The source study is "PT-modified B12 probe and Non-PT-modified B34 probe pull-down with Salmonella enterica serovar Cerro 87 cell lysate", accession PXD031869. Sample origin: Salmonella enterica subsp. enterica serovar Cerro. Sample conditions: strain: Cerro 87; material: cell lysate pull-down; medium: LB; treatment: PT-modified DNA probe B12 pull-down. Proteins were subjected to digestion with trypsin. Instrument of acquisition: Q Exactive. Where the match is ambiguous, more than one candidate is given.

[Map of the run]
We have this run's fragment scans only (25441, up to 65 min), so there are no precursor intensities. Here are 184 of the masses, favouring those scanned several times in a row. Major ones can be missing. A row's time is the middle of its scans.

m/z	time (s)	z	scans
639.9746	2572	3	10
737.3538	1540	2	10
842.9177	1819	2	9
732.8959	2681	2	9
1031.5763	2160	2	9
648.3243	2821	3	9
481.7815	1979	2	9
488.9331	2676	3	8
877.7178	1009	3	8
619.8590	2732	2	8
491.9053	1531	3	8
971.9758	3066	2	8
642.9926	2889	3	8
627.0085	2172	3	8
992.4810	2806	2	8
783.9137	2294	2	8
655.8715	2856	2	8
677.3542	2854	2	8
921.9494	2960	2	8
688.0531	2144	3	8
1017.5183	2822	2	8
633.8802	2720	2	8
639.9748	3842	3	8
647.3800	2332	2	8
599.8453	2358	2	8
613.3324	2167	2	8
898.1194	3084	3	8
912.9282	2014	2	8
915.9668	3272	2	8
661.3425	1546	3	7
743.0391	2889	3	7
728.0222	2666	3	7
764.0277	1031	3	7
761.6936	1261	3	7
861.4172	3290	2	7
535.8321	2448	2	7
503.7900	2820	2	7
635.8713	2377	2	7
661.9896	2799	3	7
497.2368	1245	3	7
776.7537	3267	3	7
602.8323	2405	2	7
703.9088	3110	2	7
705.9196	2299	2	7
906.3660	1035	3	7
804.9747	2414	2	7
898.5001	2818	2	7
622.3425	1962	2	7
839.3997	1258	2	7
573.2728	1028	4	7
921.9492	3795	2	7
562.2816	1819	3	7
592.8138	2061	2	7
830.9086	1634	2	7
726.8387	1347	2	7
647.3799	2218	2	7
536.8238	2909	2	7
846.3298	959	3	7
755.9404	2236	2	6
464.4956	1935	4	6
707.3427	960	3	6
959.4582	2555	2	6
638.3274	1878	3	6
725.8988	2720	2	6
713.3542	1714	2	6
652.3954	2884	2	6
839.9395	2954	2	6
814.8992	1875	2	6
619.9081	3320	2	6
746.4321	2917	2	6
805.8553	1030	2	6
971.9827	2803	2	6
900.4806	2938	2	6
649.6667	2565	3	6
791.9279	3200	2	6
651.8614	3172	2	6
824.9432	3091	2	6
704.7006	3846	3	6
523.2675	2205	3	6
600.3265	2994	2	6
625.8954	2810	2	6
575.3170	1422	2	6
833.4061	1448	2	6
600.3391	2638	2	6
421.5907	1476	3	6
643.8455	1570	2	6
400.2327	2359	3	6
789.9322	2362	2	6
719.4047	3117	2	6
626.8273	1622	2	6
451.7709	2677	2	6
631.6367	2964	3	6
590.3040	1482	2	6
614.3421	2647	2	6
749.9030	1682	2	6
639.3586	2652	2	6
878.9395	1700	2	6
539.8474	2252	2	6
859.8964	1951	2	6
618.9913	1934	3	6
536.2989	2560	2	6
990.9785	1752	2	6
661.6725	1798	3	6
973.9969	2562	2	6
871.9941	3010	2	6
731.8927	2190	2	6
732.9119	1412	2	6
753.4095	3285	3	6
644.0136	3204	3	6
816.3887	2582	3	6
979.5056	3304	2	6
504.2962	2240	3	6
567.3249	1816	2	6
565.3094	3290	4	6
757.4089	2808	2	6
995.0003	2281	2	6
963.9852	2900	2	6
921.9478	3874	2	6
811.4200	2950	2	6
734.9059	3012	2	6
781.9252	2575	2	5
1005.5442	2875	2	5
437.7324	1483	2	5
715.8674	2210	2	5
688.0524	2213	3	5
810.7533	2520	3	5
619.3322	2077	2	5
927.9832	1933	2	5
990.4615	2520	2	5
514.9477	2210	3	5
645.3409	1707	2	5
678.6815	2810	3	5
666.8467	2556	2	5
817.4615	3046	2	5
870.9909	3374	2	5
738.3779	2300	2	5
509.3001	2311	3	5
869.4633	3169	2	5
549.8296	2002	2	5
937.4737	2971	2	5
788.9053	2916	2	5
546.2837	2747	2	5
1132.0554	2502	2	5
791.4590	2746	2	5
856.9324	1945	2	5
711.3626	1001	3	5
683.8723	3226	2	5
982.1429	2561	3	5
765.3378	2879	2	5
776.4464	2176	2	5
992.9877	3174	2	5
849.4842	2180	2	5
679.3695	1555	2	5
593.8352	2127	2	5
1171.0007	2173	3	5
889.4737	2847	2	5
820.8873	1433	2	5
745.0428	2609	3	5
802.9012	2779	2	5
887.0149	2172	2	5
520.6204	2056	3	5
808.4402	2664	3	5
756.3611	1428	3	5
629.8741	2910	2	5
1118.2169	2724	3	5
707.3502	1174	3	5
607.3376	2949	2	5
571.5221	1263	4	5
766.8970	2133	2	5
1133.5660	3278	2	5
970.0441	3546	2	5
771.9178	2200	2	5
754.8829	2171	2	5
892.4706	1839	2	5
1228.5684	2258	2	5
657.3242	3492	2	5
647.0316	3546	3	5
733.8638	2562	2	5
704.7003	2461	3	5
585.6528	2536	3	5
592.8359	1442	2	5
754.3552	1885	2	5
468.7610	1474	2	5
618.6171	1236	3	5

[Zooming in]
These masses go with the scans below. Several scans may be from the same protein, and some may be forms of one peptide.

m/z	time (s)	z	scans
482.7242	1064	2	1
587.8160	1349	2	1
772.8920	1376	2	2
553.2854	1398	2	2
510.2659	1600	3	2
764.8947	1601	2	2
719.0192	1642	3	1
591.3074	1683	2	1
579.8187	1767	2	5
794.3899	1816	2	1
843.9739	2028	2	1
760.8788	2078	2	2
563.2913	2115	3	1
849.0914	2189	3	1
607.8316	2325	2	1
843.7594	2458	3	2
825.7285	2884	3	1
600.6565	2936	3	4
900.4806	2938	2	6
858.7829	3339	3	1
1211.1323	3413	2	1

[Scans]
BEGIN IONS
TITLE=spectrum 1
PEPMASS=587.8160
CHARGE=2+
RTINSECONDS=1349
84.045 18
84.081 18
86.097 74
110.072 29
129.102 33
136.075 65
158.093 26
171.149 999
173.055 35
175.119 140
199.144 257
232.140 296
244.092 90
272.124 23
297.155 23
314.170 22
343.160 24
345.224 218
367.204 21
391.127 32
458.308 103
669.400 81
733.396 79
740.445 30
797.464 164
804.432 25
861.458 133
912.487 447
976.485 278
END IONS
What each peak is: 175.12 = y1 +R, 232.14 = y2 +G, 345.22 = y3 +I, 458.31 = y4 +I, 733.40 = y6 +M[+15.9949]Q, 367.20 = y6²⁺, 804.43 = y7 +A, 861.46 = y8 +G, 976.49 = y9 +D, 199.14 = b2 +VV, 314.17 = b3 +D, 158.09 = y1-NH3, 669.40 = y6-CH4SO, 740.45 = y7-CH4SO, 797.46 = y8-CH4SO, 912.49 = y9-CH4SO, 171.15 = a2, 173.06 = internal-DG, 244.09 = internal-DGA, 272.12 = internal-VDG, 343.16 = internal-VDGA, 391.13 = internal-DGAM[+15.9949], 84.05 = immonium Q-NH3, 86.10 = immonium L/I
Call: VVDGAM[+15.9949]QIIGR
Chance of being right: 99%
From: Exopolyphosphatase (ppx, P0A269)

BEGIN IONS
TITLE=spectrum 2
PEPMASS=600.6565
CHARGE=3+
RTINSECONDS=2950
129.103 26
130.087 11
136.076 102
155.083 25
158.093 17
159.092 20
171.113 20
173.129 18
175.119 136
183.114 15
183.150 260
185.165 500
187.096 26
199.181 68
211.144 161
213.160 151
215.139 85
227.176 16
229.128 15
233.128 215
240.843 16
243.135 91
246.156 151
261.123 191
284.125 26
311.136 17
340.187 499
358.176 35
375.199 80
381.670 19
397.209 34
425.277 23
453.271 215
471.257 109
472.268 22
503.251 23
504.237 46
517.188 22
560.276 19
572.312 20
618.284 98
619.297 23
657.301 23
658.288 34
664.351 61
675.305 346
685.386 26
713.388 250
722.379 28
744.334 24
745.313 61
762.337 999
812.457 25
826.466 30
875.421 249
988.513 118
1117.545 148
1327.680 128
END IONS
What each peak is: 175.12 = y1 +R, 246.16 = y2 +A, 375.20 = y3 +E, 504.24 = y4 +E, 618.28 = y5 +N, 675.31 = y6 +G, 762.34 = y7 +S, 381.67 = y7²⁺, 875.42 = y8 +I, 988.51 = y9 +I, 1117.55 = y10 +E, 1327.68 = y12 +PI, 664.35 = y12²⁺, 213.16 = b2 +VI, 812.46 = b7, 158.09 = y1-NH3, 229.13 = y2-NH3, 358.18 = y3-NH3, 657.30 = y6-H2O, 658.29 = y6-NH3, 744.33 = y7-H2O, 745.31 = y7-NH3, 185.17 = a2, 183.15 = internal-IP-CO, 199.18 = internal-II-CO, 211.14 = internal-IP, 215.14 = internal-IE-CO, 227.18 = internal-II, 233.13 = internal-PY-CO, 243.14 = internal-IE, 261.12 = internal-PY, 340.19 = internal-PIE, 453.27 = internal-PIEI, 471.26 = internal-IPYP, 503.25 = internal-YPIE, 713.39 = internal-PYPIEI, 136.08 = immonium Y
Call: VIPYPIEIISGNEEAR
Chance of being right: 99%
From: Exopolyphosphatase (ppx, P0A269)

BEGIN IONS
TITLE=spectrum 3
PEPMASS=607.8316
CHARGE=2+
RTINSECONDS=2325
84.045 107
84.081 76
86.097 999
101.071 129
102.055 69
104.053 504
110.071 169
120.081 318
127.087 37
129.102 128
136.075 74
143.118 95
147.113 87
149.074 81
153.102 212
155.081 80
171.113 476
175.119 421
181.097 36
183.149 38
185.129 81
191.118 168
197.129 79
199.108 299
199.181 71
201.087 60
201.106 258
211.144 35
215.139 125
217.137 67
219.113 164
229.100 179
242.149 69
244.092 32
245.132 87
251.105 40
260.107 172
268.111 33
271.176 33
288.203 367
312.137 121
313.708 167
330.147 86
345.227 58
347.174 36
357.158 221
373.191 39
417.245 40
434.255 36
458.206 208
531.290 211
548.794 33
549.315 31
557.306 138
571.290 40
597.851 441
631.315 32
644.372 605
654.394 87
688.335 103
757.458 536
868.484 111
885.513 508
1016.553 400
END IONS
What each peak is: 175.12 = y1 +R, 288.20 = y2 +I, 417.25 = y3 +E, 531.29 = y4 +N, 644.37 = y5 +I, 757.46 = y6 +I, 885.51 = y7 +Q, 1016.55 = y8 +M, 557.31 = y9²⁺ +P, 199.11 = b2 +TP, 330.15 = b3 +M, 458.21 = b4 +Q, 571.29 = b5 +I, 271.18 = y2-NH3, 868.48 = y7-NH3, 434.26 = y7-H2O²⁺, 548.79 = y9-NH3²⁺, 181.10 = b2-H2O, 312.14 = b3-H2O, 171.11 = a2, 201.11 = internal-PM-CO, 229.10 = internal-PM, 242.15 = internal-QI, 244.09 = internal-NE, 260.11 = internal-MQ, 357.16 = internal-PMQ, 373.19 = internal-MQI, 84.05 = immonium E-H2O, 86.10 = immonium L/I, 101.07 = immonium Q, 102.06 = immonium E, 104.05 = immonium M
Call: TPMQIINEIR
Chance of being right: 99%
From: Transcriptional regulator ChbR (chbR, A0A2T9QEB0)

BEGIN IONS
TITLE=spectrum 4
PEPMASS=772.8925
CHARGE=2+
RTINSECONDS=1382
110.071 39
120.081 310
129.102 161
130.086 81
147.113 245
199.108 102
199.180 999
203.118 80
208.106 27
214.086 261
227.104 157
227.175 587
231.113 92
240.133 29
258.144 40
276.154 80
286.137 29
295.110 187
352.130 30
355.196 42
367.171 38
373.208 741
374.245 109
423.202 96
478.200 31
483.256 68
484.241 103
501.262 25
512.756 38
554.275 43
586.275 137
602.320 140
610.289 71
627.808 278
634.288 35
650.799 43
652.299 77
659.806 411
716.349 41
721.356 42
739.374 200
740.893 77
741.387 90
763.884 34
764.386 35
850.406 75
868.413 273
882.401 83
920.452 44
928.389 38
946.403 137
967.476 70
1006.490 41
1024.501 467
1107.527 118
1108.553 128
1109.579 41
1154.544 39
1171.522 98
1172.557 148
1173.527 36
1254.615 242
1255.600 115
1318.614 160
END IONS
What each peak is: 147.11 = y1 +K, 276.15 = y2 +E, 373.21 = y3 +P, 501.26 = y4 +Q, 602.32 = y5 +T, 739.37 = y6 +H, 868.41 = y7 +E, 967.48 = y8 +V, 484.24 = y8²⁺, 1024.50 = y9 +G, 512.76 = y9²⁺, 1171.52 = y10 +M[+15.9949], 586.28 = y10²⁺, 1318.61 = y11 +F, 659.81 = y11²⁺, 716.35 = y12²⁺ +I, 227.18 = b2 +LI, 374.25 = b3 +F, 1172.56 = b10, 129.10 = y1-H2O, 130.09 = y1-NH3, 258.14 = y2-H2O, 355.20 = y3-H2O, 483.26 = y4-H2O, 721.36 = y6-H2O, 850.41 = y7-H2O, 1006.49 = y9-H2O, 554.28 = y10-CH4SO²⁺, 1254.62 = y11-CH4SO, 627.81 = y11-CH4SO²⁺, 650.80 = y11-H2O²⁺, 1154.54 = b10-H2O, 199.18 = a2, 740.89 = prec-CH4SO²⁺, 763.88 = prec-H2O²⁺, 764.39 = prec-NH3²⁺, 199.11 = internal-PE-CO, 227.10 = internal-PE, 286.14 = internal-GVE, 295.11 = internal-FM[+15.9949], 352.13 = internal-FM[+15.9949]G, 367.17 = internal-HTQ, 110.07 = immonium H, 120.08 = immonium F
Call: LIFM[+15.9949]GVEHTQPEK
Chance of being right: 99%
From: Exopolyphosphatase (ppx, P0A269)

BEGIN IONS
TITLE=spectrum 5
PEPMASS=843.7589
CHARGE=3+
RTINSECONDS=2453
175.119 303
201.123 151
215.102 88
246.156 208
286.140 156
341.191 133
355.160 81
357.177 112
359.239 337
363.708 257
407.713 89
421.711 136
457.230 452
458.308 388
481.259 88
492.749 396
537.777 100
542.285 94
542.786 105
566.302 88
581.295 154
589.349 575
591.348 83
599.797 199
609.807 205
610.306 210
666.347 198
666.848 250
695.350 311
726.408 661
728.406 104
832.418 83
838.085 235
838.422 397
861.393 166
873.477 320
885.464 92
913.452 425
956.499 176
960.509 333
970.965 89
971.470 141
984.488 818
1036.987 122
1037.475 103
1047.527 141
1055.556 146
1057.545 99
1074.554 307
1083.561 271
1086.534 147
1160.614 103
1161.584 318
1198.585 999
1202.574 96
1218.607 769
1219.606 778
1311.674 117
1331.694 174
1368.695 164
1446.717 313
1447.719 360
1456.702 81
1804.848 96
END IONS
What each peak is: 175.12 = y1 +R, 246.16 = y2 +A, 359.24 = y3 +I, 458.31 = y4 +V, 589.35 = y5 +M, 726.41 = y6 +H, 363.71 = y6²⁺, 873.48 = y7 +F, 960.51 = y8 +S, 1074.55 = y9 +N, 537.78 = y9²⁺, 1161.58 = y10 +S, 581.30 = y10²⁺, 1218.61 = y11 +G, 609.81 = y11²⁺, 1331.69 = y12 +L, 666.35 = y12²⁺, 1446.72 = y13 +D, 341.19 = b3 +SPR, 566.30 = b5 +PQ, 695.35 = b6 +E, 421.71 = b7²⁺ +F, 913.45 = b8 +A, 457.23 = b8²⁺, 984.49 = b9 +A, 492.75 = b9²⁺, 1083.56 = b10 +V, 542.29 = b10²⁺, 1198.59 = b11 +D, 599.80 = b11²⁺, 1311.67 = b12 +L, 1368.70 = b13 +G, 970.97 = b18²⁺, 1086.53 = y20-NH3²⁺, 885.46 = a8, 956.50 = a9, 1055.56 = a10, 838.09 = prec-NH3³⁺, 215.10 = internal-VD, 286.14 = internal-AVD, 355.16 = internal-PQE, 357.18 = internal-AAVD, 481.26 = internal-HMVI, 542.79 = b10²⁺ isotope, 610.31 = y11²⁺ isotope, 666.85 = y12²⁺ isotope, 838.42 = prec-NH3³⁺ isotope, 971.47 = b18²⁺ isotope, 1219.61 = y11 isotope, 1447.72 = y13 isotope
Call: SPRPQEFAAVDLGSNSFHMVIAR
Chance of being right: 99%
From: Exopolyphosphatase (ppx, P0A269)

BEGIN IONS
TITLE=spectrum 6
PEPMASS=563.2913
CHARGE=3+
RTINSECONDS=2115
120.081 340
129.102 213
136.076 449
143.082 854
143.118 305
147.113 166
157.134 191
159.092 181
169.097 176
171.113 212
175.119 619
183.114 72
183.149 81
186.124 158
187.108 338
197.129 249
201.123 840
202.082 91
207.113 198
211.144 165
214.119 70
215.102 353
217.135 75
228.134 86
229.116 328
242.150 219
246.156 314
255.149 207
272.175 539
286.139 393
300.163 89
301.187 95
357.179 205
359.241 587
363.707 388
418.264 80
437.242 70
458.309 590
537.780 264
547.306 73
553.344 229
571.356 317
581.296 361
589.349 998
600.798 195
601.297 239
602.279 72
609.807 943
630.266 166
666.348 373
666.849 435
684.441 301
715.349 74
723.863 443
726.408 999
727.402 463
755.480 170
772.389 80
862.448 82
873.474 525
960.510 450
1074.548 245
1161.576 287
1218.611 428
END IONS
Compared with scan 5, the neutral mass is about 841.40 Da lighter. The peaks in common include scan 5's y8, y9, y9²⁺, y10, y10²⁺, y11, y11²⁺ and y12²⁺. Shifted by that mass: scan 5's b9 to 143.08 (b2 here), b11 to 357.18 (b4 here).
What each peak is: 175.12 = y1 +R, 246.16 = y2 +A, 359.24 = y3 +I, 458.31 = y4 +V, 589.35 = y5 +M, 726.41 = y6 +H, 363.71 = y6²⁺, 873.47 = y7 +F, 437.24 = y7²⁺, 960.51 = y8 +S, 1074.55 = y9 +N, 537.78 = y9²⁺, 1161.58 = y10 +S, 581.30 = y10²⁺, 1218.61 = y11 +G, 609.81 = y11²⁺, 666.35 = y12²⁺ +L, 723.86 = y13²⁺ +D, 143.08 = b2 +AA, 242.15 = b3 +V, 357.18 = b4 +D, 600.80 = y11-H2O²⁺, 601.30 = y11-NH3²⁺, 715.35 = y13-NH3²⁺, 143.12 = internal-AV-CO, 171.11 = internal-AV, 187.11 = internal-VD-CO, 201.12 = internal-DL-CO, 202.08 = internal-SN, 215.10 = internal-VD, 229.12 = internal-DL, 286.14 = internal-AVD, 120.08 = immonium F, 666.85 = y12²⁺ isotope
Call: AAVDLGSNSFHMVIAR
Chance of being right: 99%
From: Exopolyphosphatase (ppx, P0A269)

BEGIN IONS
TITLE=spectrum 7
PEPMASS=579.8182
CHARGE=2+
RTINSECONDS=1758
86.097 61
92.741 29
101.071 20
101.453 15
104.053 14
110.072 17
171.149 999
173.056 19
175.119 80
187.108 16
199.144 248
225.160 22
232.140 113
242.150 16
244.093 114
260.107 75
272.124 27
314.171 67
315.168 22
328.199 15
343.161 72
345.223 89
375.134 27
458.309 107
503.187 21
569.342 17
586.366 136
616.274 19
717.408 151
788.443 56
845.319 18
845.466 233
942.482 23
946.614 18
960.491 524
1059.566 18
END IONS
Relative to scan 1, this peptide measures about 16.00 Da lighter. Recurring here: scan 1's b2, b3, y1, y2, y3 and y4. Moved by the same mass: that scan's y6 to 717.41, y7 to 788.44, y8 to 845.47, y9 to 960.49.
What each peak is: 175.12 = y1 +R, 232.14 = y2 +G, 345.22 = y3 +I, 458.31 = y4 +I, 586.37 = y5 +Q, 717.41 = y6 +M, 788.44 = y7 +A, 845.47 = y8 +G, 960.49 = y9 +D, 1059.57 = y10 +V, 199.14 = b2 +VV, 314.17 = b3 +D, 328.20 = y3-NH3, 569.34 = y5-NH3, 942.48 = y9-H2O, 171.15 = a2, 173.06 = internal-DG, 242.15 = internal-QI, 244.09 = internal-DGA, 260.11 = internal-MQ, 272.12 = internal-VDG, 343.16 = internal-VDGA, 375.13 = internal-DGAM, 86.10 = immonium L/I, 101.07 = immonium Q, 104.05 = immonium M
Call: VVDGAMQIIGR
Chance of being right: 99%
From: Exopolyphosphatase (ppx, P0A269)

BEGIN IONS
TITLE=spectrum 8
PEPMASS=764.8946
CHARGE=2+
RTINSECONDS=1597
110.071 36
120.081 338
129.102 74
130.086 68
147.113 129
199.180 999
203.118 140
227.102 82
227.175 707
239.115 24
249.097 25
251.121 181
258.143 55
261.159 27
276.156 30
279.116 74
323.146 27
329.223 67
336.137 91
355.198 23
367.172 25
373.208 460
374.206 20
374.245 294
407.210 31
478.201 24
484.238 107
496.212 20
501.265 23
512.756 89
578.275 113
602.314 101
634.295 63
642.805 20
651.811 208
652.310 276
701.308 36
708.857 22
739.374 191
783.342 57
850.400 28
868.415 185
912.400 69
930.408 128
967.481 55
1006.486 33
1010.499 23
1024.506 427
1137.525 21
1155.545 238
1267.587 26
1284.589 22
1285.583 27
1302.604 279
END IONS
Compared with scan 4, the neutral mass is about 16.00 Da lighter. Recurring here: that scan's y3, y4, y5, y6, y7, y8, y9 and y9²⁺. Moved by the same mass, divided by the ion's charge: that scan's y10 to 1155.55, y10²⁺ to 578.28, y11 to 1302.60, y11²⁺ to 651.81.
What each peak is: 147.11 = y1 +K, 276.16 = y2 +E, 373.21 = y3 +P, 501.27 = y4 +Q, 602.31 = y5 +T, 739.37 = y6 +H, 868.42 = y7 +E, 967.48 = y8 +V, 1024.51 = y9 +G, 512.76 = y9²⁺, 1155.55 = y10 +M, 578.28 = y10²⁺, 1302.60 = y11 +F, 651.81 = y11²⁺, 227.18 = b2 +LI, 374.25 = b3 +F, 129.10 = y1-H2O, 130.09 = y1-NH3, 258.14 = y2-H2O, 355.20 = y3-H2O, 850.40 = y7-H2O, 1006.49 = y9-H2O, 1137.53 = y10-H2O, 1285.58 = y11-NH3, 642.81 = y11-H2O²⁺, 199.18 = a2, 227.10 = internal-PE, 239.12 = internal-HT, 251.12 = internal-FM-CO, 261.16 = internal-IF, 279.12 = internal-FM, 336.14 = internal-FMG, 367.17 = internal-HTQ, 496.21 = internal-EHTQ, 110.07 = immonium H, 120.08 = immonium F, 652.31 = y11²⁺ isotope
Call: LIFMGVEHTQPEK
Chance of being right: 99%
From: Exopolyphosphatase (ppx, P0A269)

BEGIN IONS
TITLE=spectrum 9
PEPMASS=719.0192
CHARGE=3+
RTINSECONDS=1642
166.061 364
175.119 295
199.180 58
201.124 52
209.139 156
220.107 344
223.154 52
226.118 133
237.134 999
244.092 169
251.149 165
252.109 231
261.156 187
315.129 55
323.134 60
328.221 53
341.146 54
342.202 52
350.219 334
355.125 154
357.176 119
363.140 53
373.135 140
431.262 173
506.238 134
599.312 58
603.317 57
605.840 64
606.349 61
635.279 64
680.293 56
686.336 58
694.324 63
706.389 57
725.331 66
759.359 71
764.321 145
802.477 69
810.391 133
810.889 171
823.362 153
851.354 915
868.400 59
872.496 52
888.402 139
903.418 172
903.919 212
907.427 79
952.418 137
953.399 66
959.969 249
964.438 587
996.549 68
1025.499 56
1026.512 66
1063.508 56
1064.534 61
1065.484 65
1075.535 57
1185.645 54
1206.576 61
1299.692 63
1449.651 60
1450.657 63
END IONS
What each peak is: 175.12 = y1 +R, 506.24 = y4 +AME, 635.28 = y5 +E, 764.32 = y6 +E, 851.35 = y7 +S, 964.44 = y8 +L, 1206.58 = y10 +NK, 1449.65 = y13 +GAD, 725.33 = y13²⁺, 810.39 = y15²⁺ +GL, 903.42 = y17²⁺ +AD, 959.97 = y18²⁺ +L, 237.13 = b2 +VH, 350.22 = b3 +L, 706.39 = b7, 1063.51 = b11, 209.14 = a2, 201.12 = internal-LS, 223.15 = internal-HL-CO, 244.09 = internal-ADG, 251.15 = internal-HL, 357.18 = internal-LADG, 810.89 = y15²⁺ isotope, 903.92 = y17²⁺ isotope, 1450.66 = y13 isotope
Call: VHLADGLGADNKLSEEAMER
Chance of being right: 99%
From: Exopolyphosphatase (ppx, P0A269)

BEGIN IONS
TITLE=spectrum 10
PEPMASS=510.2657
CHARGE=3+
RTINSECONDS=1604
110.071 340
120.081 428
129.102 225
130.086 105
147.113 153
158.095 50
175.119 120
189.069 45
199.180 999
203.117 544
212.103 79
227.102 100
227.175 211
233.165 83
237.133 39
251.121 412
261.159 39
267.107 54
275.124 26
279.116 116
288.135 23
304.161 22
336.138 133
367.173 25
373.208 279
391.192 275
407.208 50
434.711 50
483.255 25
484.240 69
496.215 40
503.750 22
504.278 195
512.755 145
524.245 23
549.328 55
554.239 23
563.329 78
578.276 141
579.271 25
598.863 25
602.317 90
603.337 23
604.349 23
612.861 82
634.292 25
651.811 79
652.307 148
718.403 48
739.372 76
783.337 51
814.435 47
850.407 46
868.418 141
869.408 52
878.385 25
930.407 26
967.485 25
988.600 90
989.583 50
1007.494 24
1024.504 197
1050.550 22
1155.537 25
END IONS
The same neutral mass as scan 8, at another charge and at about the same time. Recurring here: scan 8's y6, y7, y8, y9, y9²⁺, y10, y10²⁺ and y11²⁺.
What each peak is: 147.11 = y1 +K, 373.21 = y3 +PE, 602.32 = y5 +TQ, 739.37 = y6 +H, 868.42 = y7 +E, 434.71 = y7²⁺, 967.49 = y8 +V, 1024.50 = y9 +G, 512.76 = y9²⁺, 1155.54 = y10 +M, 578.28 = y10²⁺, 651.81 = y11²⁺ +F, 227.18 = b2 +LI, 129.10 = y1-H2O, 130.09 = y1-NH3, 483.26 = y4-H2O, 850.41 = y7-H2O, 503.75 = y9-H2O²⁺, 199.18 = a2, 189.07 = internal-MG, 227.10 = internal-PE, 233.17 = internal-IF-CO, 251.12 = internal-FM-CO, 261.16 = internal-IF, 267.11 = internal-EH, 279.12 = internal-FM, 288.14 = internal-MGV, 336.14 = internal-FMG, 367.17 = internal-HTQ, 496.22 = internal-EHTQ, 110.07 = immonium H, 120.08 = immonium F
Call: LIFMGVEHTQPEK
Chance of being right: 99%
From: Exopolyphosphatase (ppx, P0A269)

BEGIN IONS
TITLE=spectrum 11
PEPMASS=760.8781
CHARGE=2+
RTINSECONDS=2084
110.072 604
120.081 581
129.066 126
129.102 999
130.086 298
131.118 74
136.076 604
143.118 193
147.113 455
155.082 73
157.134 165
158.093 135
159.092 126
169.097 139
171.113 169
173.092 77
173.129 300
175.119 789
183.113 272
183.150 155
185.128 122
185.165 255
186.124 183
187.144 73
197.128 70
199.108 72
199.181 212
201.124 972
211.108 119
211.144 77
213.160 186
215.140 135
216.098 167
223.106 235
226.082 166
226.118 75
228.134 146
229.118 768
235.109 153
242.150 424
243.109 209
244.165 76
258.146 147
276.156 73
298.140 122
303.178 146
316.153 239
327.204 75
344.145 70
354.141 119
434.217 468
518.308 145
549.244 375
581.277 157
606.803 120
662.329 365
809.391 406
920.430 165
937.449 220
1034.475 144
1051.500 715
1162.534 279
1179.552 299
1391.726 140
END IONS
What each peak is: 175.12 = y1 +R, 303.18 = y2 +Q, 434.22 = y3 +M, 549.24 = y4 +D, 662.33 = y5 +L, 809.39 = y6 +F, 937.45 = y7 +Q, 1051.50 = y8 +N, 1179.55 = y9 +Q, 1391.73 = y11 +VI, 229.12 = b2 +EV, 158.09 = y1-NH3, 920.43 = y7-NH3, 1034.48 = y8-NH3, 1162.53 = y9-NH3, 581.28 = y9-H2O²⁺, 211.11 = b2-H2O, 201.12 = a2, 185.17 = internal-VI-CO, 213.16 = internal-VI, 242.15 = internal-IQ, 243.11 = internal-QN, 120.08 = immonium F
Call: EVIQNQFLDMQR
Chance of being right: 99%
From: Osmoprotectant import ATP-binding protein OsmV (osmV, Q8ZPK4)

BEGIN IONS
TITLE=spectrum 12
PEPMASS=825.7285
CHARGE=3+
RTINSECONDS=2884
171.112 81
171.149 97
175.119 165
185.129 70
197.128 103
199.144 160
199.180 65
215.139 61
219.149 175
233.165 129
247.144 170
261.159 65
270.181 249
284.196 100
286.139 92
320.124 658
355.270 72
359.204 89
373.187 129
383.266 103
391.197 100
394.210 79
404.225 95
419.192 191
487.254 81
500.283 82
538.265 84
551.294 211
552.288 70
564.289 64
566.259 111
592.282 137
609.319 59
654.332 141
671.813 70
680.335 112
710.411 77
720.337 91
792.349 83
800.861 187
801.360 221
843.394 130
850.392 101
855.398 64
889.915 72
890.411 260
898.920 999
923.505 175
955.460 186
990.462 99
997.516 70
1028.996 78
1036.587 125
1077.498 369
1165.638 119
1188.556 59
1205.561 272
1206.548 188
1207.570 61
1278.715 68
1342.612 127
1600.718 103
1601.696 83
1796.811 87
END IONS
What each peak is: 175.12 = y1 +R, 404.23 = y4 +GAT, 551.29 = y5 +F, 680.34 = y6 +E, 843.39 = y7 +Y, 990.46 = y8 +F, 1077.50 = y9 +S, 1205.56 = y10 +Q, 1342.61 = y11 +H, 671.81 = y11²⁺, 1600.72 = y14 +GSN, 800.86 = y14²⁺, 850.39 = y15²⁺ +V, 898.92 = y16²⁺ +P, 955.46 = y17²⁺ +I, 1029.00 = y18²⁺ +F, 320.12 = b3 +GDF, 419.19 = b4 +V, 566.26 = b5 +F, 792.35 = y14-NH3²⁺, 890.41 = y16-NH3²⁺, 889.92 = b16-NH3²⁺, 391.20 = a4, 538.27 = a5, 197.13 = internal-PV, 219.15 = internal-FV-CO, 233.17 = internal-FI-CO, 247.14 = internal-FV, 261.16 = internal-FI, 394.21 = internal-FVF, 592.28 = internal-PVGSNH, 801.36 = y14²⁺ isotope
Call: GDFVFIPVGSNHQSFYEFGATR
Chance of being right: 99%
From: Transcriptional regulator ChbR (chbR, A0A2T9QEB0)

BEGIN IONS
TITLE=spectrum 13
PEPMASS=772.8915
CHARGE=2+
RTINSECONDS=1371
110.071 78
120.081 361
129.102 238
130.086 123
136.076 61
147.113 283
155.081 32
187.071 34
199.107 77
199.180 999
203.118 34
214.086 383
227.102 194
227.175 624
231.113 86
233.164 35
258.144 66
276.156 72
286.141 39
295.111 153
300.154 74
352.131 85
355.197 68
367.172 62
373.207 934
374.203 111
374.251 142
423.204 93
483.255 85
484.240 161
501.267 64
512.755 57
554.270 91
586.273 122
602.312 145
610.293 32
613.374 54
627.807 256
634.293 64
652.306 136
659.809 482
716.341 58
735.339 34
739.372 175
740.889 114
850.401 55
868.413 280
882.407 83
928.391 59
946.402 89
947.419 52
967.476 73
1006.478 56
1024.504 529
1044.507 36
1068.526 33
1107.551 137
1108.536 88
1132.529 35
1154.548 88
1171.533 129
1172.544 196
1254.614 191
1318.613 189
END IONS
The same precursor as scan 4 and at about the same time. Recurring here: scan 4's y8²⁺, y9, y9²⁺, y10, y10²⁺, y11, y11²⁺ and y12²⁺.
What each peak is: 147.11 = y1 +K, 276.16 = y2 +E, 373.21 = y3 +P, 501.27 = y4 +Q, 602.31 = y5 +T, 739.37 = y6 +H, 868.41 = y7 +E, 967.48 = y8 +V, 484.24 = y8²⁺, 1024.50 = y9 +G, 512.76 = y9²⁺, 1171.53 = y10 +M[+15.9949], 586.27 = y10²⁺, 1318.61 = y11 +F, 659.81 = y11²⁺, 716.34 = y12²⁺ +I, 227.18 = b2 +LI, 1044.51 = b9, 129.10 = y1-H2O, 130.09 = y1-NH3, 258.14 = y2-H2O, 355.20 = y3-H2O, 483.26 = y4-H2O, 850.40 = y7-H2O, 554.27 = y10-CH4SO²⁺, 1254.61 = y11-CH4SO, 627.81 = y11-CH4SO²⁺, 613.37 = b6-CH4SO, 199.18 = a2, 740.89 = prec-CH4SO²⁺, 199.11 = internal-PE-CO, 227.10 = internal-PE, 286.14 = internal-GVE, 295.11 = internal-FM[+15.9949], 352.13 = internal-FM[+15.9949]G, 367.17 = internal-HTQ, 110.07 = immonium H, 120.08 = immonium F
Call: LIFM[+15.9949]GVEHTQPEK
Chance of being right: 99%
From: Exopolyphosphatase (ppx, P0A269)

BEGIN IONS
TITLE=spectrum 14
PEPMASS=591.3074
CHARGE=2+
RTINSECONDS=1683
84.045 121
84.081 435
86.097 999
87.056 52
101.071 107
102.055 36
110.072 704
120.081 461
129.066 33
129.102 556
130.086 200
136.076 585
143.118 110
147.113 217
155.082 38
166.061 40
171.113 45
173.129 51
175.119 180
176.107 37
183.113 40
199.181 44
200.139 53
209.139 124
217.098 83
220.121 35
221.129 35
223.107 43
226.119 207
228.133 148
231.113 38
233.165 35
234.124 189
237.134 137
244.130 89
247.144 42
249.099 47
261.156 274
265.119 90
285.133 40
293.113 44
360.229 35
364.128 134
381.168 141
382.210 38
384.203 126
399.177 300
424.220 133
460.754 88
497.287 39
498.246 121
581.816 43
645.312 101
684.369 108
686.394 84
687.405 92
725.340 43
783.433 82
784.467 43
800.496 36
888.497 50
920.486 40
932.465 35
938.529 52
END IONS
What each peak is: 147.11 = y1 +K, 261.16 = y2 +N, 424.22 = y3 +Y, 684.37 = y5 +FI, 783.43 = y6 +V, 460.75 = y7²⁺ +H, 399.18 = b3 +NFH, 498.25 = b4 +V, 645.31 = b5 +F, 129.10 = y1-H2O, 130.09 = y1-NH3, 244.13 = y2-NH3, 381.17 = b3-H2O, 87.06 = a1, 234.12 = a2, 209.14 = internal-HV-CO, 237.13 = internal-HV, 247.14 = internal-VF, 285.13 = internal-FH, 360.23 = internal-VFI, 384.20 = internal-FHV, 497.29 = internal-HVFI, 84.08 = immonium K-NH3, 86.10 = immonium L/I, 110.07 = immonium H, 120.08 = immonium F, 136.08 = immonium Y
Call: NFHVFIYNK
Chance of being right: 99%
From: Transcriptional regulator ChbR (chbR, A0A2T9QEB0)

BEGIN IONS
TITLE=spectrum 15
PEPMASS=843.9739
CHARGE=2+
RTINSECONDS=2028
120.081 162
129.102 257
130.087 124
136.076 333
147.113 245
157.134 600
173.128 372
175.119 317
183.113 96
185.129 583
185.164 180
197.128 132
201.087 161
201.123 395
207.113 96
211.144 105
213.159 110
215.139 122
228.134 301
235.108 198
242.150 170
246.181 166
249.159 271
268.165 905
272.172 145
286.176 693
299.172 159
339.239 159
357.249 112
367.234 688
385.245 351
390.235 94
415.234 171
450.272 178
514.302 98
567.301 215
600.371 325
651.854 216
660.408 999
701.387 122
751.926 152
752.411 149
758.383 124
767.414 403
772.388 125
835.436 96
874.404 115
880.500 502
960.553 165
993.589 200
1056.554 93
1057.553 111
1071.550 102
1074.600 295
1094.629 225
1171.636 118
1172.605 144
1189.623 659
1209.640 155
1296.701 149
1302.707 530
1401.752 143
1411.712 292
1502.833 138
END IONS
What each peak is: 147.11 = y1 +K, 246.18 = y2 +V, 450.27 = y4 +GF, 660.41 = y6 +PL, 960.55 = y9 +DGK, 1074.60 = y10 +N, 1189.62 = y11 +D, 1302.71 = y12 +I, 651.85 = y12²⁺, 701.39 = y13²⁺ +V, 1502.83 = y14 +T, 185.13 = b2 +AI, 286.18 = b3 +T, 385.25 = b4 +V, 129.10 = y1-H2O, 130.09 = y1-NH3, 1172.61 = y11-NH3, 268.17 = b3-H2O, 367.23 = b4-H2O, 157.13 = a2, 357.25 = a4, 173.13 = internal-TV-CO, 183.11 = internal-TV-H2O, 185.16 = internal-VI-CO, 197.13 = internal-IT-H2O, 201.12 = internal-TV, 211.14 = internal-PL, 213.16 = internal-VI, 215.14 = internal-IT, 339.24 = internal-KPL, 415.23 = internal-PLGF, 514.30 = internal-PLGFV, 120.08 = immonium F
Call: AITVIDNDGKPLGFVK
Chance of being right: 99%
From: Osmoprotectant import ATP-binding protein OsmV (osmV, Q8ZPK4)

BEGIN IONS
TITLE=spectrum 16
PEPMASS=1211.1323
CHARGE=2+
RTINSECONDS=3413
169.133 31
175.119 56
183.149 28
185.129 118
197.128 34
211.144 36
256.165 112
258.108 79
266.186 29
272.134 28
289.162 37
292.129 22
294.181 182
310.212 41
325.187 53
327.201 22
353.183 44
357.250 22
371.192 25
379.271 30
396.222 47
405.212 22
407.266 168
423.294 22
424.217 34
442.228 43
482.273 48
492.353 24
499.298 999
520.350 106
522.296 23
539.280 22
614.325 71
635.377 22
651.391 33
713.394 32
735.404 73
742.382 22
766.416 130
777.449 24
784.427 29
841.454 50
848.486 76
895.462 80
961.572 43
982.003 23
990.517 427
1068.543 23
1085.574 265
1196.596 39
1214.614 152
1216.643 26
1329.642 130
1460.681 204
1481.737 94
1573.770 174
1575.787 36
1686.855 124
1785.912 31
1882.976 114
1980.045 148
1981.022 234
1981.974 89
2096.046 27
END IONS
What each peak is: 175.12 = y1 +R, 289.16 = y2 +N, 499.30 = y4 +PI, 614.33 = y5 +D, 713.39 = y6 +V, 784.43 = y7 +A, 841.45 = y8 +G, 1085.57 = y10 +PF, 1214.61 = y11 +E, 1329.64 = y12 +D, 1460.68 = y13 +M, 1573.77 = y14 +L, 1686.86 = y15 +L, 1785.91 = y16 +V, 1882.98 = y17 +P, 990.52 = y18²⁺ +P, 185.13 = b2 +AL, 256.17 = b3 +A, 327.20 = b4 +A, 442.23 = b5 +D, 539.28 = b6 +P, 735.40 = b8 +PV, 848.49 = b9 +L, 961.57 = b10 +L, 272.13 = y2-NH3, 482.27 = y4-NH3, 766.42 = y7-H2O, 1068.54 = y10-NH3, 1196.60 = y11-H2O, 982.00 = y18-NH3²⁺, 424.22 = b5-H2O, 169.13 = internal-PV-CO, 183.15 = internal-PI-CO, 197.13 = internal-PV, 211.14 = internal-PI, 258.11 = internal-AAD, 294.18 = internal-PPV, 310.21 = internal-PVL, 325.19 = internal-PIN, 371.19 = internal-LAAD, 407.27 = internal-PPVL, 423.29 = internal-PVLL, 520.35 = internal-PPVLL, 651.39 = internal-PPVLLM
Call: ALAADPPVLLMDEPFGAVDPINR
Chance of being right: 99%
From: Osmoprotectant import ATP-binding protein OsmV (osmV, Q8ZPK4)

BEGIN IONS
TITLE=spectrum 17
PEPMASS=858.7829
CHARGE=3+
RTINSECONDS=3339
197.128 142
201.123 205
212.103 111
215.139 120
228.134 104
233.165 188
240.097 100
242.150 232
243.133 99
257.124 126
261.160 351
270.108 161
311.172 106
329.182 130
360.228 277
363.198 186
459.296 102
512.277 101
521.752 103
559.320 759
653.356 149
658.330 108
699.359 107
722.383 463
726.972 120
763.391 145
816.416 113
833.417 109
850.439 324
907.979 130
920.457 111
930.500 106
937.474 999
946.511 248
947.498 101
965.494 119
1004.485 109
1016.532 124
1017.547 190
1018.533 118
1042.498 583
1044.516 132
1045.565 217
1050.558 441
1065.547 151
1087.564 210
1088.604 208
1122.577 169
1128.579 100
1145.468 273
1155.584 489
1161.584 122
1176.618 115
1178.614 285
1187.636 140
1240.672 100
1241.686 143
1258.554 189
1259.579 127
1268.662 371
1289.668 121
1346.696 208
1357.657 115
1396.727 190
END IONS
What each peak is: 363.20 = y3 +STR, 559.32 = y5 +PV, 722.38 = y6 +Y, 850.44 = y7 +Q, 937.47 = y8 +S, 1050.56 = y9 +L, 1178.61 = y10 +Q, 1042.50 = b9, 521.75 = b9²⁺, 1155.58 = b10 +I, 1268.66 = b11 +L, 1396.73 = b12 +Q, 833.42 = y7-NH3, 1161.58 = y10-NH3, 1240.67 = a11, 197.13 = internal-PV, 201.12 = internal-LS, 215.14 = internal-EI-CO, 228.13 = internal-LN, 242.15 = internal-LQ, 243.13 = internal-EI, 257.12 = internal-QQ, 311.17 = internal-QLS-H2O, 329.18 = internal-QLS, 1241.69 = a11 isotope
Call: VDLNRPMSEILQQLSQYPVSTR
Chance of being right: 90%
From: Fumarate hydratase class I, aerobic (fumA, P40720)

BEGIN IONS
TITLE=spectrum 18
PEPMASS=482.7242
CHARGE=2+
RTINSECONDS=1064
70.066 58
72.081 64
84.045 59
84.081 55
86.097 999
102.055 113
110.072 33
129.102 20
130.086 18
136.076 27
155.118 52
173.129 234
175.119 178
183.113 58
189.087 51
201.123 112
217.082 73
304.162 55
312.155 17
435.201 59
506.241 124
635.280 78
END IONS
Compared with scan 9, this peptide measures about 1190.60 Da lighter. Shared peaks include that scan's y1, y4 and y5.
What each peak is: 175.12 = y1 +R, 304.16 = y2 +E, 435.20 = y3 +M, 506.24 = y4 +A, 635.28 = y5 +E, 201.12 = b2 +LS, 183.11 = b2-H2O, 312.16 = b3-H2O, 173.13 = a2, 189.09 = internal-SE-CO, 217.08 = internal-SE, 84.05 = immonium E-H2O, 86.10 = immonium L/I, 102.06 = immonium E
Call: LSEEAMER
Chance of being right: 99%
From: Exopolyphosphatase (ppx, P0A269)

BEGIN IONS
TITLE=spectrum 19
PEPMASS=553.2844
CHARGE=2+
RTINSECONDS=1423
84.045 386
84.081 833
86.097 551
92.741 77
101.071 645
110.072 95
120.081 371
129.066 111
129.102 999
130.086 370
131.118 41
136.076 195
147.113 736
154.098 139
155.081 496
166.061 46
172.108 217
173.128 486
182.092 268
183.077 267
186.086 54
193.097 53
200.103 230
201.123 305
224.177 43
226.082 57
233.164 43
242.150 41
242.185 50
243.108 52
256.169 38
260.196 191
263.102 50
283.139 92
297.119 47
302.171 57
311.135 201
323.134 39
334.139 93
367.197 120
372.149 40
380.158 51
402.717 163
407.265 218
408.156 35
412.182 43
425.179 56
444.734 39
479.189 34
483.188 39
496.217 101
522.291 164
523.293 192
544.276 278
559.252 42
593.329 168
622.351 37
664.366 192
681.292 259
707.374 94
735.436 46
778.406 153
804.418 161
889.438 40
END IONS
What each peak is: 147.11 = y1 +K, 260.20 = y2 +L, 407.27 = y3 +F, 522.29 = y4 +D, 593.33 = y5 +A, 664.37 = y6 +A, 778.41 = y7 +N, 200.10 = b2 +QA, 129.10 = y1-H2O, 130.09 = y1-NH3, 242.19 = y2-H2O, 889.44 = y8-NH3, 444.73 = y8-H2O²⁺, 182.09 = b2-H2O, 183.08 = b2-NH3, 311.14 = b3-NH3, 425.18 = b4-NH3, 496.22 = b5-NH3, 681.29 = b7-H2O, 101.07 = a1, 172.11 = a2, 544.28 = prec-H2O²⁺, 186.09 = internal-NA, 243.11 = internal-QN, 263.10 = internal-DF, 334.14 = internal-ADF, 372.15 = internal-NAAD, 84.05 = immonium Q-NH3, 84.08 = immonium K-NH3, 86.10 = immonium L/I, 120.08 = immonium F
Call: QAQNAADFLK
Chance of being right: 99%
From: Exopolyphosphatase (ppx, P0A269)

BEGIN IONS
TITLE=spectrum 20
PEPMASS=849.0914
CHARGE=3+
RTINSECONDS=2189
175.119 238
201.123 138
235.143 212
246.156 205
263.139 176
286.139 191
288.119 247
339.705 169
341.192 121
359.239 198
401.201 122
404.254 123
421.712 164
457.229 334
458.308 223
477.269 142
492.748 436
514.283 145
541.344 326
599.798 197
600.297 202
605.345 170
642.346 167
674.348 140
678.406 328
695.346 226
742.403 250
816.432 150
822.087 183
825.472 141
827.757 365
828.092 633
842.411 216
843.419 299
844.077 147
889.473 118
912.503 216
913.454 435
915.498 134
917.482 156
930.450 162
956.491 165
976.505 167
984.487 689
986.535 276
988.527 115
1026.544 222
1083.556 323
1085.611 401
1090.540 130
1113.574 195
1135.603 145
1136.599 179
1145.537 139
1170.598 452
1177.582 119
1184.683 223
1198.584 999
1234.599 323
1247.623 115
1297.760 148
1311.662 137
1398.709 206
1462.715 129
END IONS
Against scan 5, the neutral mass is about 16.00 Da heavier. The peaks in common include that scan's b10, b11, b11²⁺, b12, y1, y2, y3 and y4. Moved by the same mass: scan 5's y5 to 605.35, y6 to 742.40, y7 to 889.47, y8 to 976.51, y9 to 1090.54.
What each peak is: 175.12 = y1 +R, 246.16 = y2 +A, 359.24 = y3 +I, 458.31 = y4 +V, 605.35 = y5 +M[+15.9949], 742.40 = y6 +H, 889.47 = y7 +F, 976.51 = y8 +S, 1090.54 = y9 +N, 1177.58 = y10 +S, 1234.60 = y11 +G, 674.35 = y12²⁺ +L, 1462.72 = y13 +D, 341.19 = b3 +SPR, 695.35 = b6 +PQE, 842.41 = b7 +F, 421.71 = b7²⁺, 913.45 = b8 +A, 457.23 = b8²⁺, 984.49 = b9 +A, 492.75 = b9²⁺, 1083.56 = b10 +V, 1198.58 = b11 +D, 599.80 = b11²⁺, 1311.66 = b12 +L, 541.34 = y5-CH4SO, 678.41 = y6-CH4SO, 825.47 = y7-CH4SO, 912.50 = y8-CH4SO, 1026.54 = y9-CH4SO, 1113.57 = y10-CH4SO, 642.35 = y12-CH4SO²⁺, 1398.71 = y13-CH4SO, 956.49 = a9, 1170.60 = a11, 827.76 = prec-CH4SO³⁺, 843.42 = prec-NH3³⁺, 286.14 = internal-AVD, 600.30 = b11²⁺ isotope, 828.09 = prec-CH4SO³⁺ isotope
Call: SPRPQEFAAVDLGSNSFHM[+15.9949]VIAR
Chance of being right: 99%
From: Exopolyphosphatase (ppx, P0A269)

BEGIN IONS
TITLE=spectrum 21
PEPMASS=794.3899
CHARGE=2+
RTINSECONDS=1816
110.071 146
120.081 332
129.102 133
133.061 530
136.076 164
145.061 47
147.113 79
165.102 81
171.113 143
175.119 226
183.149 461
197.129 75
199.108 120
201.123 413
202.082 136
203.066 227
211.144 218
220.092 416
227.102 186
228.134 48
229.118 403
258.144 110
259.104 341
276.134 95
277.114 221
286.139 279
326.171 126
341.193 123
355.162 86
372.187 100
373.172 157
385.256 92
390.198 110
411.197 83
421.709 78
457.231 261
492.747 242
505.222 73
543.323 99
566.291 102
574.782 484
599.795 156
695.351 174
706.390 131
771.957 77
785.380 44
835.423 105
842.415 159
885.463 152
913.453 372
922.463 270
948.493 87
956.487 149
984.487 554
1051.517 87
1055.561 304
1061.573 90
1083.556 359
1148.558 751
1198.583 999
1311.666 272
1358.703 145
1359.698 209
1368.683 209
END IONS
Relative to scan 5, the neutral mass is about 941.49 Da lighter. Recurring here: scan 5's b8²⁺, b9, b9²⁺, b10, b11, b11²⁺, b12 and b13. Moved by the same mass: scan 5's y9 to 133.06 (y1 here), y10 to 220.09 (y2 here), y11 to 277.11 (y3 here), y12 to 390.20 (y4 here), y13 to 505.22 (y5 here).
What each peak is: 133.06 = y1 +N, 220.09 = y2 +S, 277.11 = y3 +G, 390.20 = y4 +L, 505.22 = y5 +D, 341.19 = b3 +SPR, 695.35 = b6 +PQE, 842.42 = b7 +F, 421.71 = b7²⁺, 913.45 = b8 +A, 457.23 = b8²⁺, 984.49 = b9 +A, 492.75 = b9²⁺, 1083.56 = b10 +V, 1198.58 = b11 +D, 599.80 = b11²⁺, 1311.67 = b12 +L, 1368.68 = b13 +G, 202.08 = y2-H2O, 203.07 = y2-NH3, 259.10 = y3-H2O, 372.19 = y4-H2O, 373.17 = y4-NH3, 956.49 = a9, 1055.56 = a10, 785.38 = prec-H2O²⁺, 145.06 = internal-GS, 171.11 = internal-AV, 201.12 = internal-DL-CO, 229.12 = internal-DL, 258.14 = internal-LGS, 286.14 = internal-AVD, 355.16 = internal-PQE, 120.08 = immonium F
Call: SPRPQEFAAVDLGSN
Chance of being right: 99%
From: Exopolyphosphatase (ppx, P0A269)

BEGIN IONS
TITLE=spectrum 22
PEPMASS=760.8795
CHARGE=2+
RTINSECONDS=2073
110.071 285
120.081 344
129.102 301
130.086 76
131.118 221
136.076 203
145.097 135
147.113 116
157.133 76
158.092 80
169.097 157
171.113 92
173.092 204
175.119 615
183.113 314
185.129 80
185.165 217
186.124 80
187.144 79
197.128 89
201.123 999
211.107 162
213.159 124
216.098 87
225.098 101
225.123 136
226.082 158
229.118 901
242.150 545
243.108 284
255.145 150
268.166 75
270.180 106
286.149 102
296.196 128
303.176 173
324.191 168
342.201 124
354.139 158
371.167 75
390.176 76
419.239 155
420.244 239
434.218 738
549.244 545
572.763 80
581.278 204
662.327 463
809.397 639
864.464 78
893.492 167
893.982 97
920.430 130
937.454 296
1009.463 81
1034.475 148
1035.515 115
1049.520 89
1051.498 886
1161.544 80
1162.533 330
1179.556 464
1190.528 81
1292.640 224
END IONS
The same precursor as scan 11 and at about the same time. The peaks in common include scan 11's y2, y3, y4, y5, y6, y7, y8 and y9.
What each peak is: 175.12 = y1 +R, 303.18 = y2 +Q, 434.22 = y3 +M, 549.24 = y4 +D, 662.33 = y5 +L, 809.40 = y6 +F, 937.45 = y7 +Q, 1051.50 = y8 +N, 1179.56 = y9 +Q, 1292.64 = y10 +I, 229.12 = b2 +EV, 342.20 = b3 +I, 158.09 = y1-NH3, 286.15 = y2-NH3, 920.43 = y7-NH3, 1034.48 = y8-NH3, 1161.54 = y9-H2O, 1162.53 = y9-NH3, 581.28 = y9-H2O²⁺, 211.11 = b2-H2O, 324.19 = b3-H2O, 201.12 = a2, 185.17 = internal-VI-CO, 213.16 = internal-VI, 242.15 = internal-IQ, 243.11 = internal-QN, 371.17 = internal-QNQ, 390.18 = internal-NQF, 120.08 = immonium F
Call: EVIQNQFLDMQR
Chance of being right: 99%
From: Osmoprotectant import ATP-binding protein OsmV (osmV, Q8ZPK4)

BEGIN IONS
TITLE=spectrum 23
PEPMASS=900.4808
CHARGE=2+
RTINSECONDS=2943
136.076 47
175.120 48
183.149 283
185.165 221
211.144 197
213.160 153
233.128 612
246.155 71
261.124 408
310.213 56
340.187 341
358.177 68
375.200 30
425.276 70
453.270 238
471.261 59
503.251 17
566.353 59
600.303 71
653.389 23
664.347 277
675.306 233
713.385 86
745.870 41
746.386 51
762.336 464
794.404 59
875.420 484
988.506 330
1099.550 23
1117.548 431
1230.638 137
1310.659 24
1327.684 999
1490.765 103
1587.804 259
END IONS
The same neutral mass as scan 2, in a different charge state and at about the same time. Recurring here: scan 2's y3, y6, y7, y8, y9, y10, y12 and y12²⁺.
What each peak is: 175.12 = y1 +R, 246.16 = y2 +A, 375.20 = y3 +E, 675.31 = y6 +GNE, 762.34 = y7 +S, 875.42 = y8 +I, 988.51 = y9 +I, 1117.55 = y10 +E, 1230.64 = y11 +I, 1327.68 = y12 +P, 664.35 = y12²⁺, 1587.80 = y14 +PY, 794.40 = y14²⁺, 213.16 = b2 +VI, 310.21 = b3 +P, 358.18 = y3-NH3, 1310.66 = y12-NH3, 185.17 = a2, 183.15 = internal-IP-CO, 211.14 = internal-IP, 233.13 = internal-PY-CO, 261.12 = internal-PY, 340.19 = internal-PIE, 453.27 = internal-PIEI, 471.26 = internal-IPYP, 503.25 = internal-YPIE, 566.35 = internal-PIEII, 600.30 = internal-PYPIE, 653.39 = internal-PIEIIS, 713.39 = internal-PYPIEI, 136.08 = immonium Y
Call: VIPYPIEIISGNEEAR
Chance of being right: 99%
From: Exopolyphosphatase (ppx, P0A269)

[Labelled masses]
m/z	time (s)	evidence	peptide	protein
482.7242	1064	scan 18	LSEEAMER	ppx
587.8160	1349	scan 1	VVDGAM[+15.9949]QIIGR	ppx
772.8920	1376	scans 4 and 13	LIFM[+15.9949]GVEHTQPEK	ppx
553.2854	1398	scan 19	QAQNAADFLK	ppx
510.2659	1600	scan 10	LIFMGVEHTQPEK	ppx
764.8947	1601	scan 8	LIFMGVEHTQPEK	ppx
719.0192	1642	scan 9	VHLADGLGADNKLSEEAMER	ppx
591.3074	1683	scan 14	NFHVFIYNK	chbR
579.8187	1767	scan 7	VVDGAMQIIGR	ppx
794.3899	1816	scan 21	SPRPQEFAAVDLGSN	ppx
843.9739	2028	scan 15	AITVIDNDGKPLGFVK	osmV
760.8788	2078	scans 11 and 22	EVIQNQFLDMQR	osmV
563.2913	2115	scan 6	AAVDLGSNSFHMVIAR	ppx
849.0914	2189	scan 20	SPRPQEFAAVDLGSNSFHM[+15.9949]VIAR	ppx
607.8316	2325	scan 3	TPMQIINEIR	chbR
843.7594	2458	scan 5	SPRPQEFAAVDLGSNSFHMVIAR	ppx
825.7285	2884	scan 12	GDFVFIPVGSNHQSFYEFGATR	chbR
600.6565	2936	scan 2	VIPYPIEIISGNEEAR	ppx
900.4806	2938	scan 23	VIPYPIEIISGNEEAR	ppx
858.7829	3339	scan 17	VDLNRPMSEILQQLSQYPVSTR	fumA
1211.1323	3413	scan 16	ALAADPPVLLMDEPFGAVDPINR	osmV

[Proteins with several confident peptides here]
- Scans 1, 2, 4, 5, 6, 7, 8, 9, 10, 13, 18, 19, 20, 21 and 23: 9 peptides of Exopolyphosphatase (ppx, P0A269). These scans cover residues 7-40, 45-64, 94-103 and 108-136 of its 513 residues.
- Scans 3, 12 and 14: 3 peptides of Transcriptional regulator ChbR (chbR, A0A2T9QEB0). These scans cover residues 24-32, 69-90 and 217-226 of its 280 residues.
- Scans 11, 15, 16 and 22: 3 peptides of Osmoprotectant import ATP-binding protein OsmV (osmV, Q8ZPK4). These scans cover residues 154-188 and 287-302 of its 382 residues.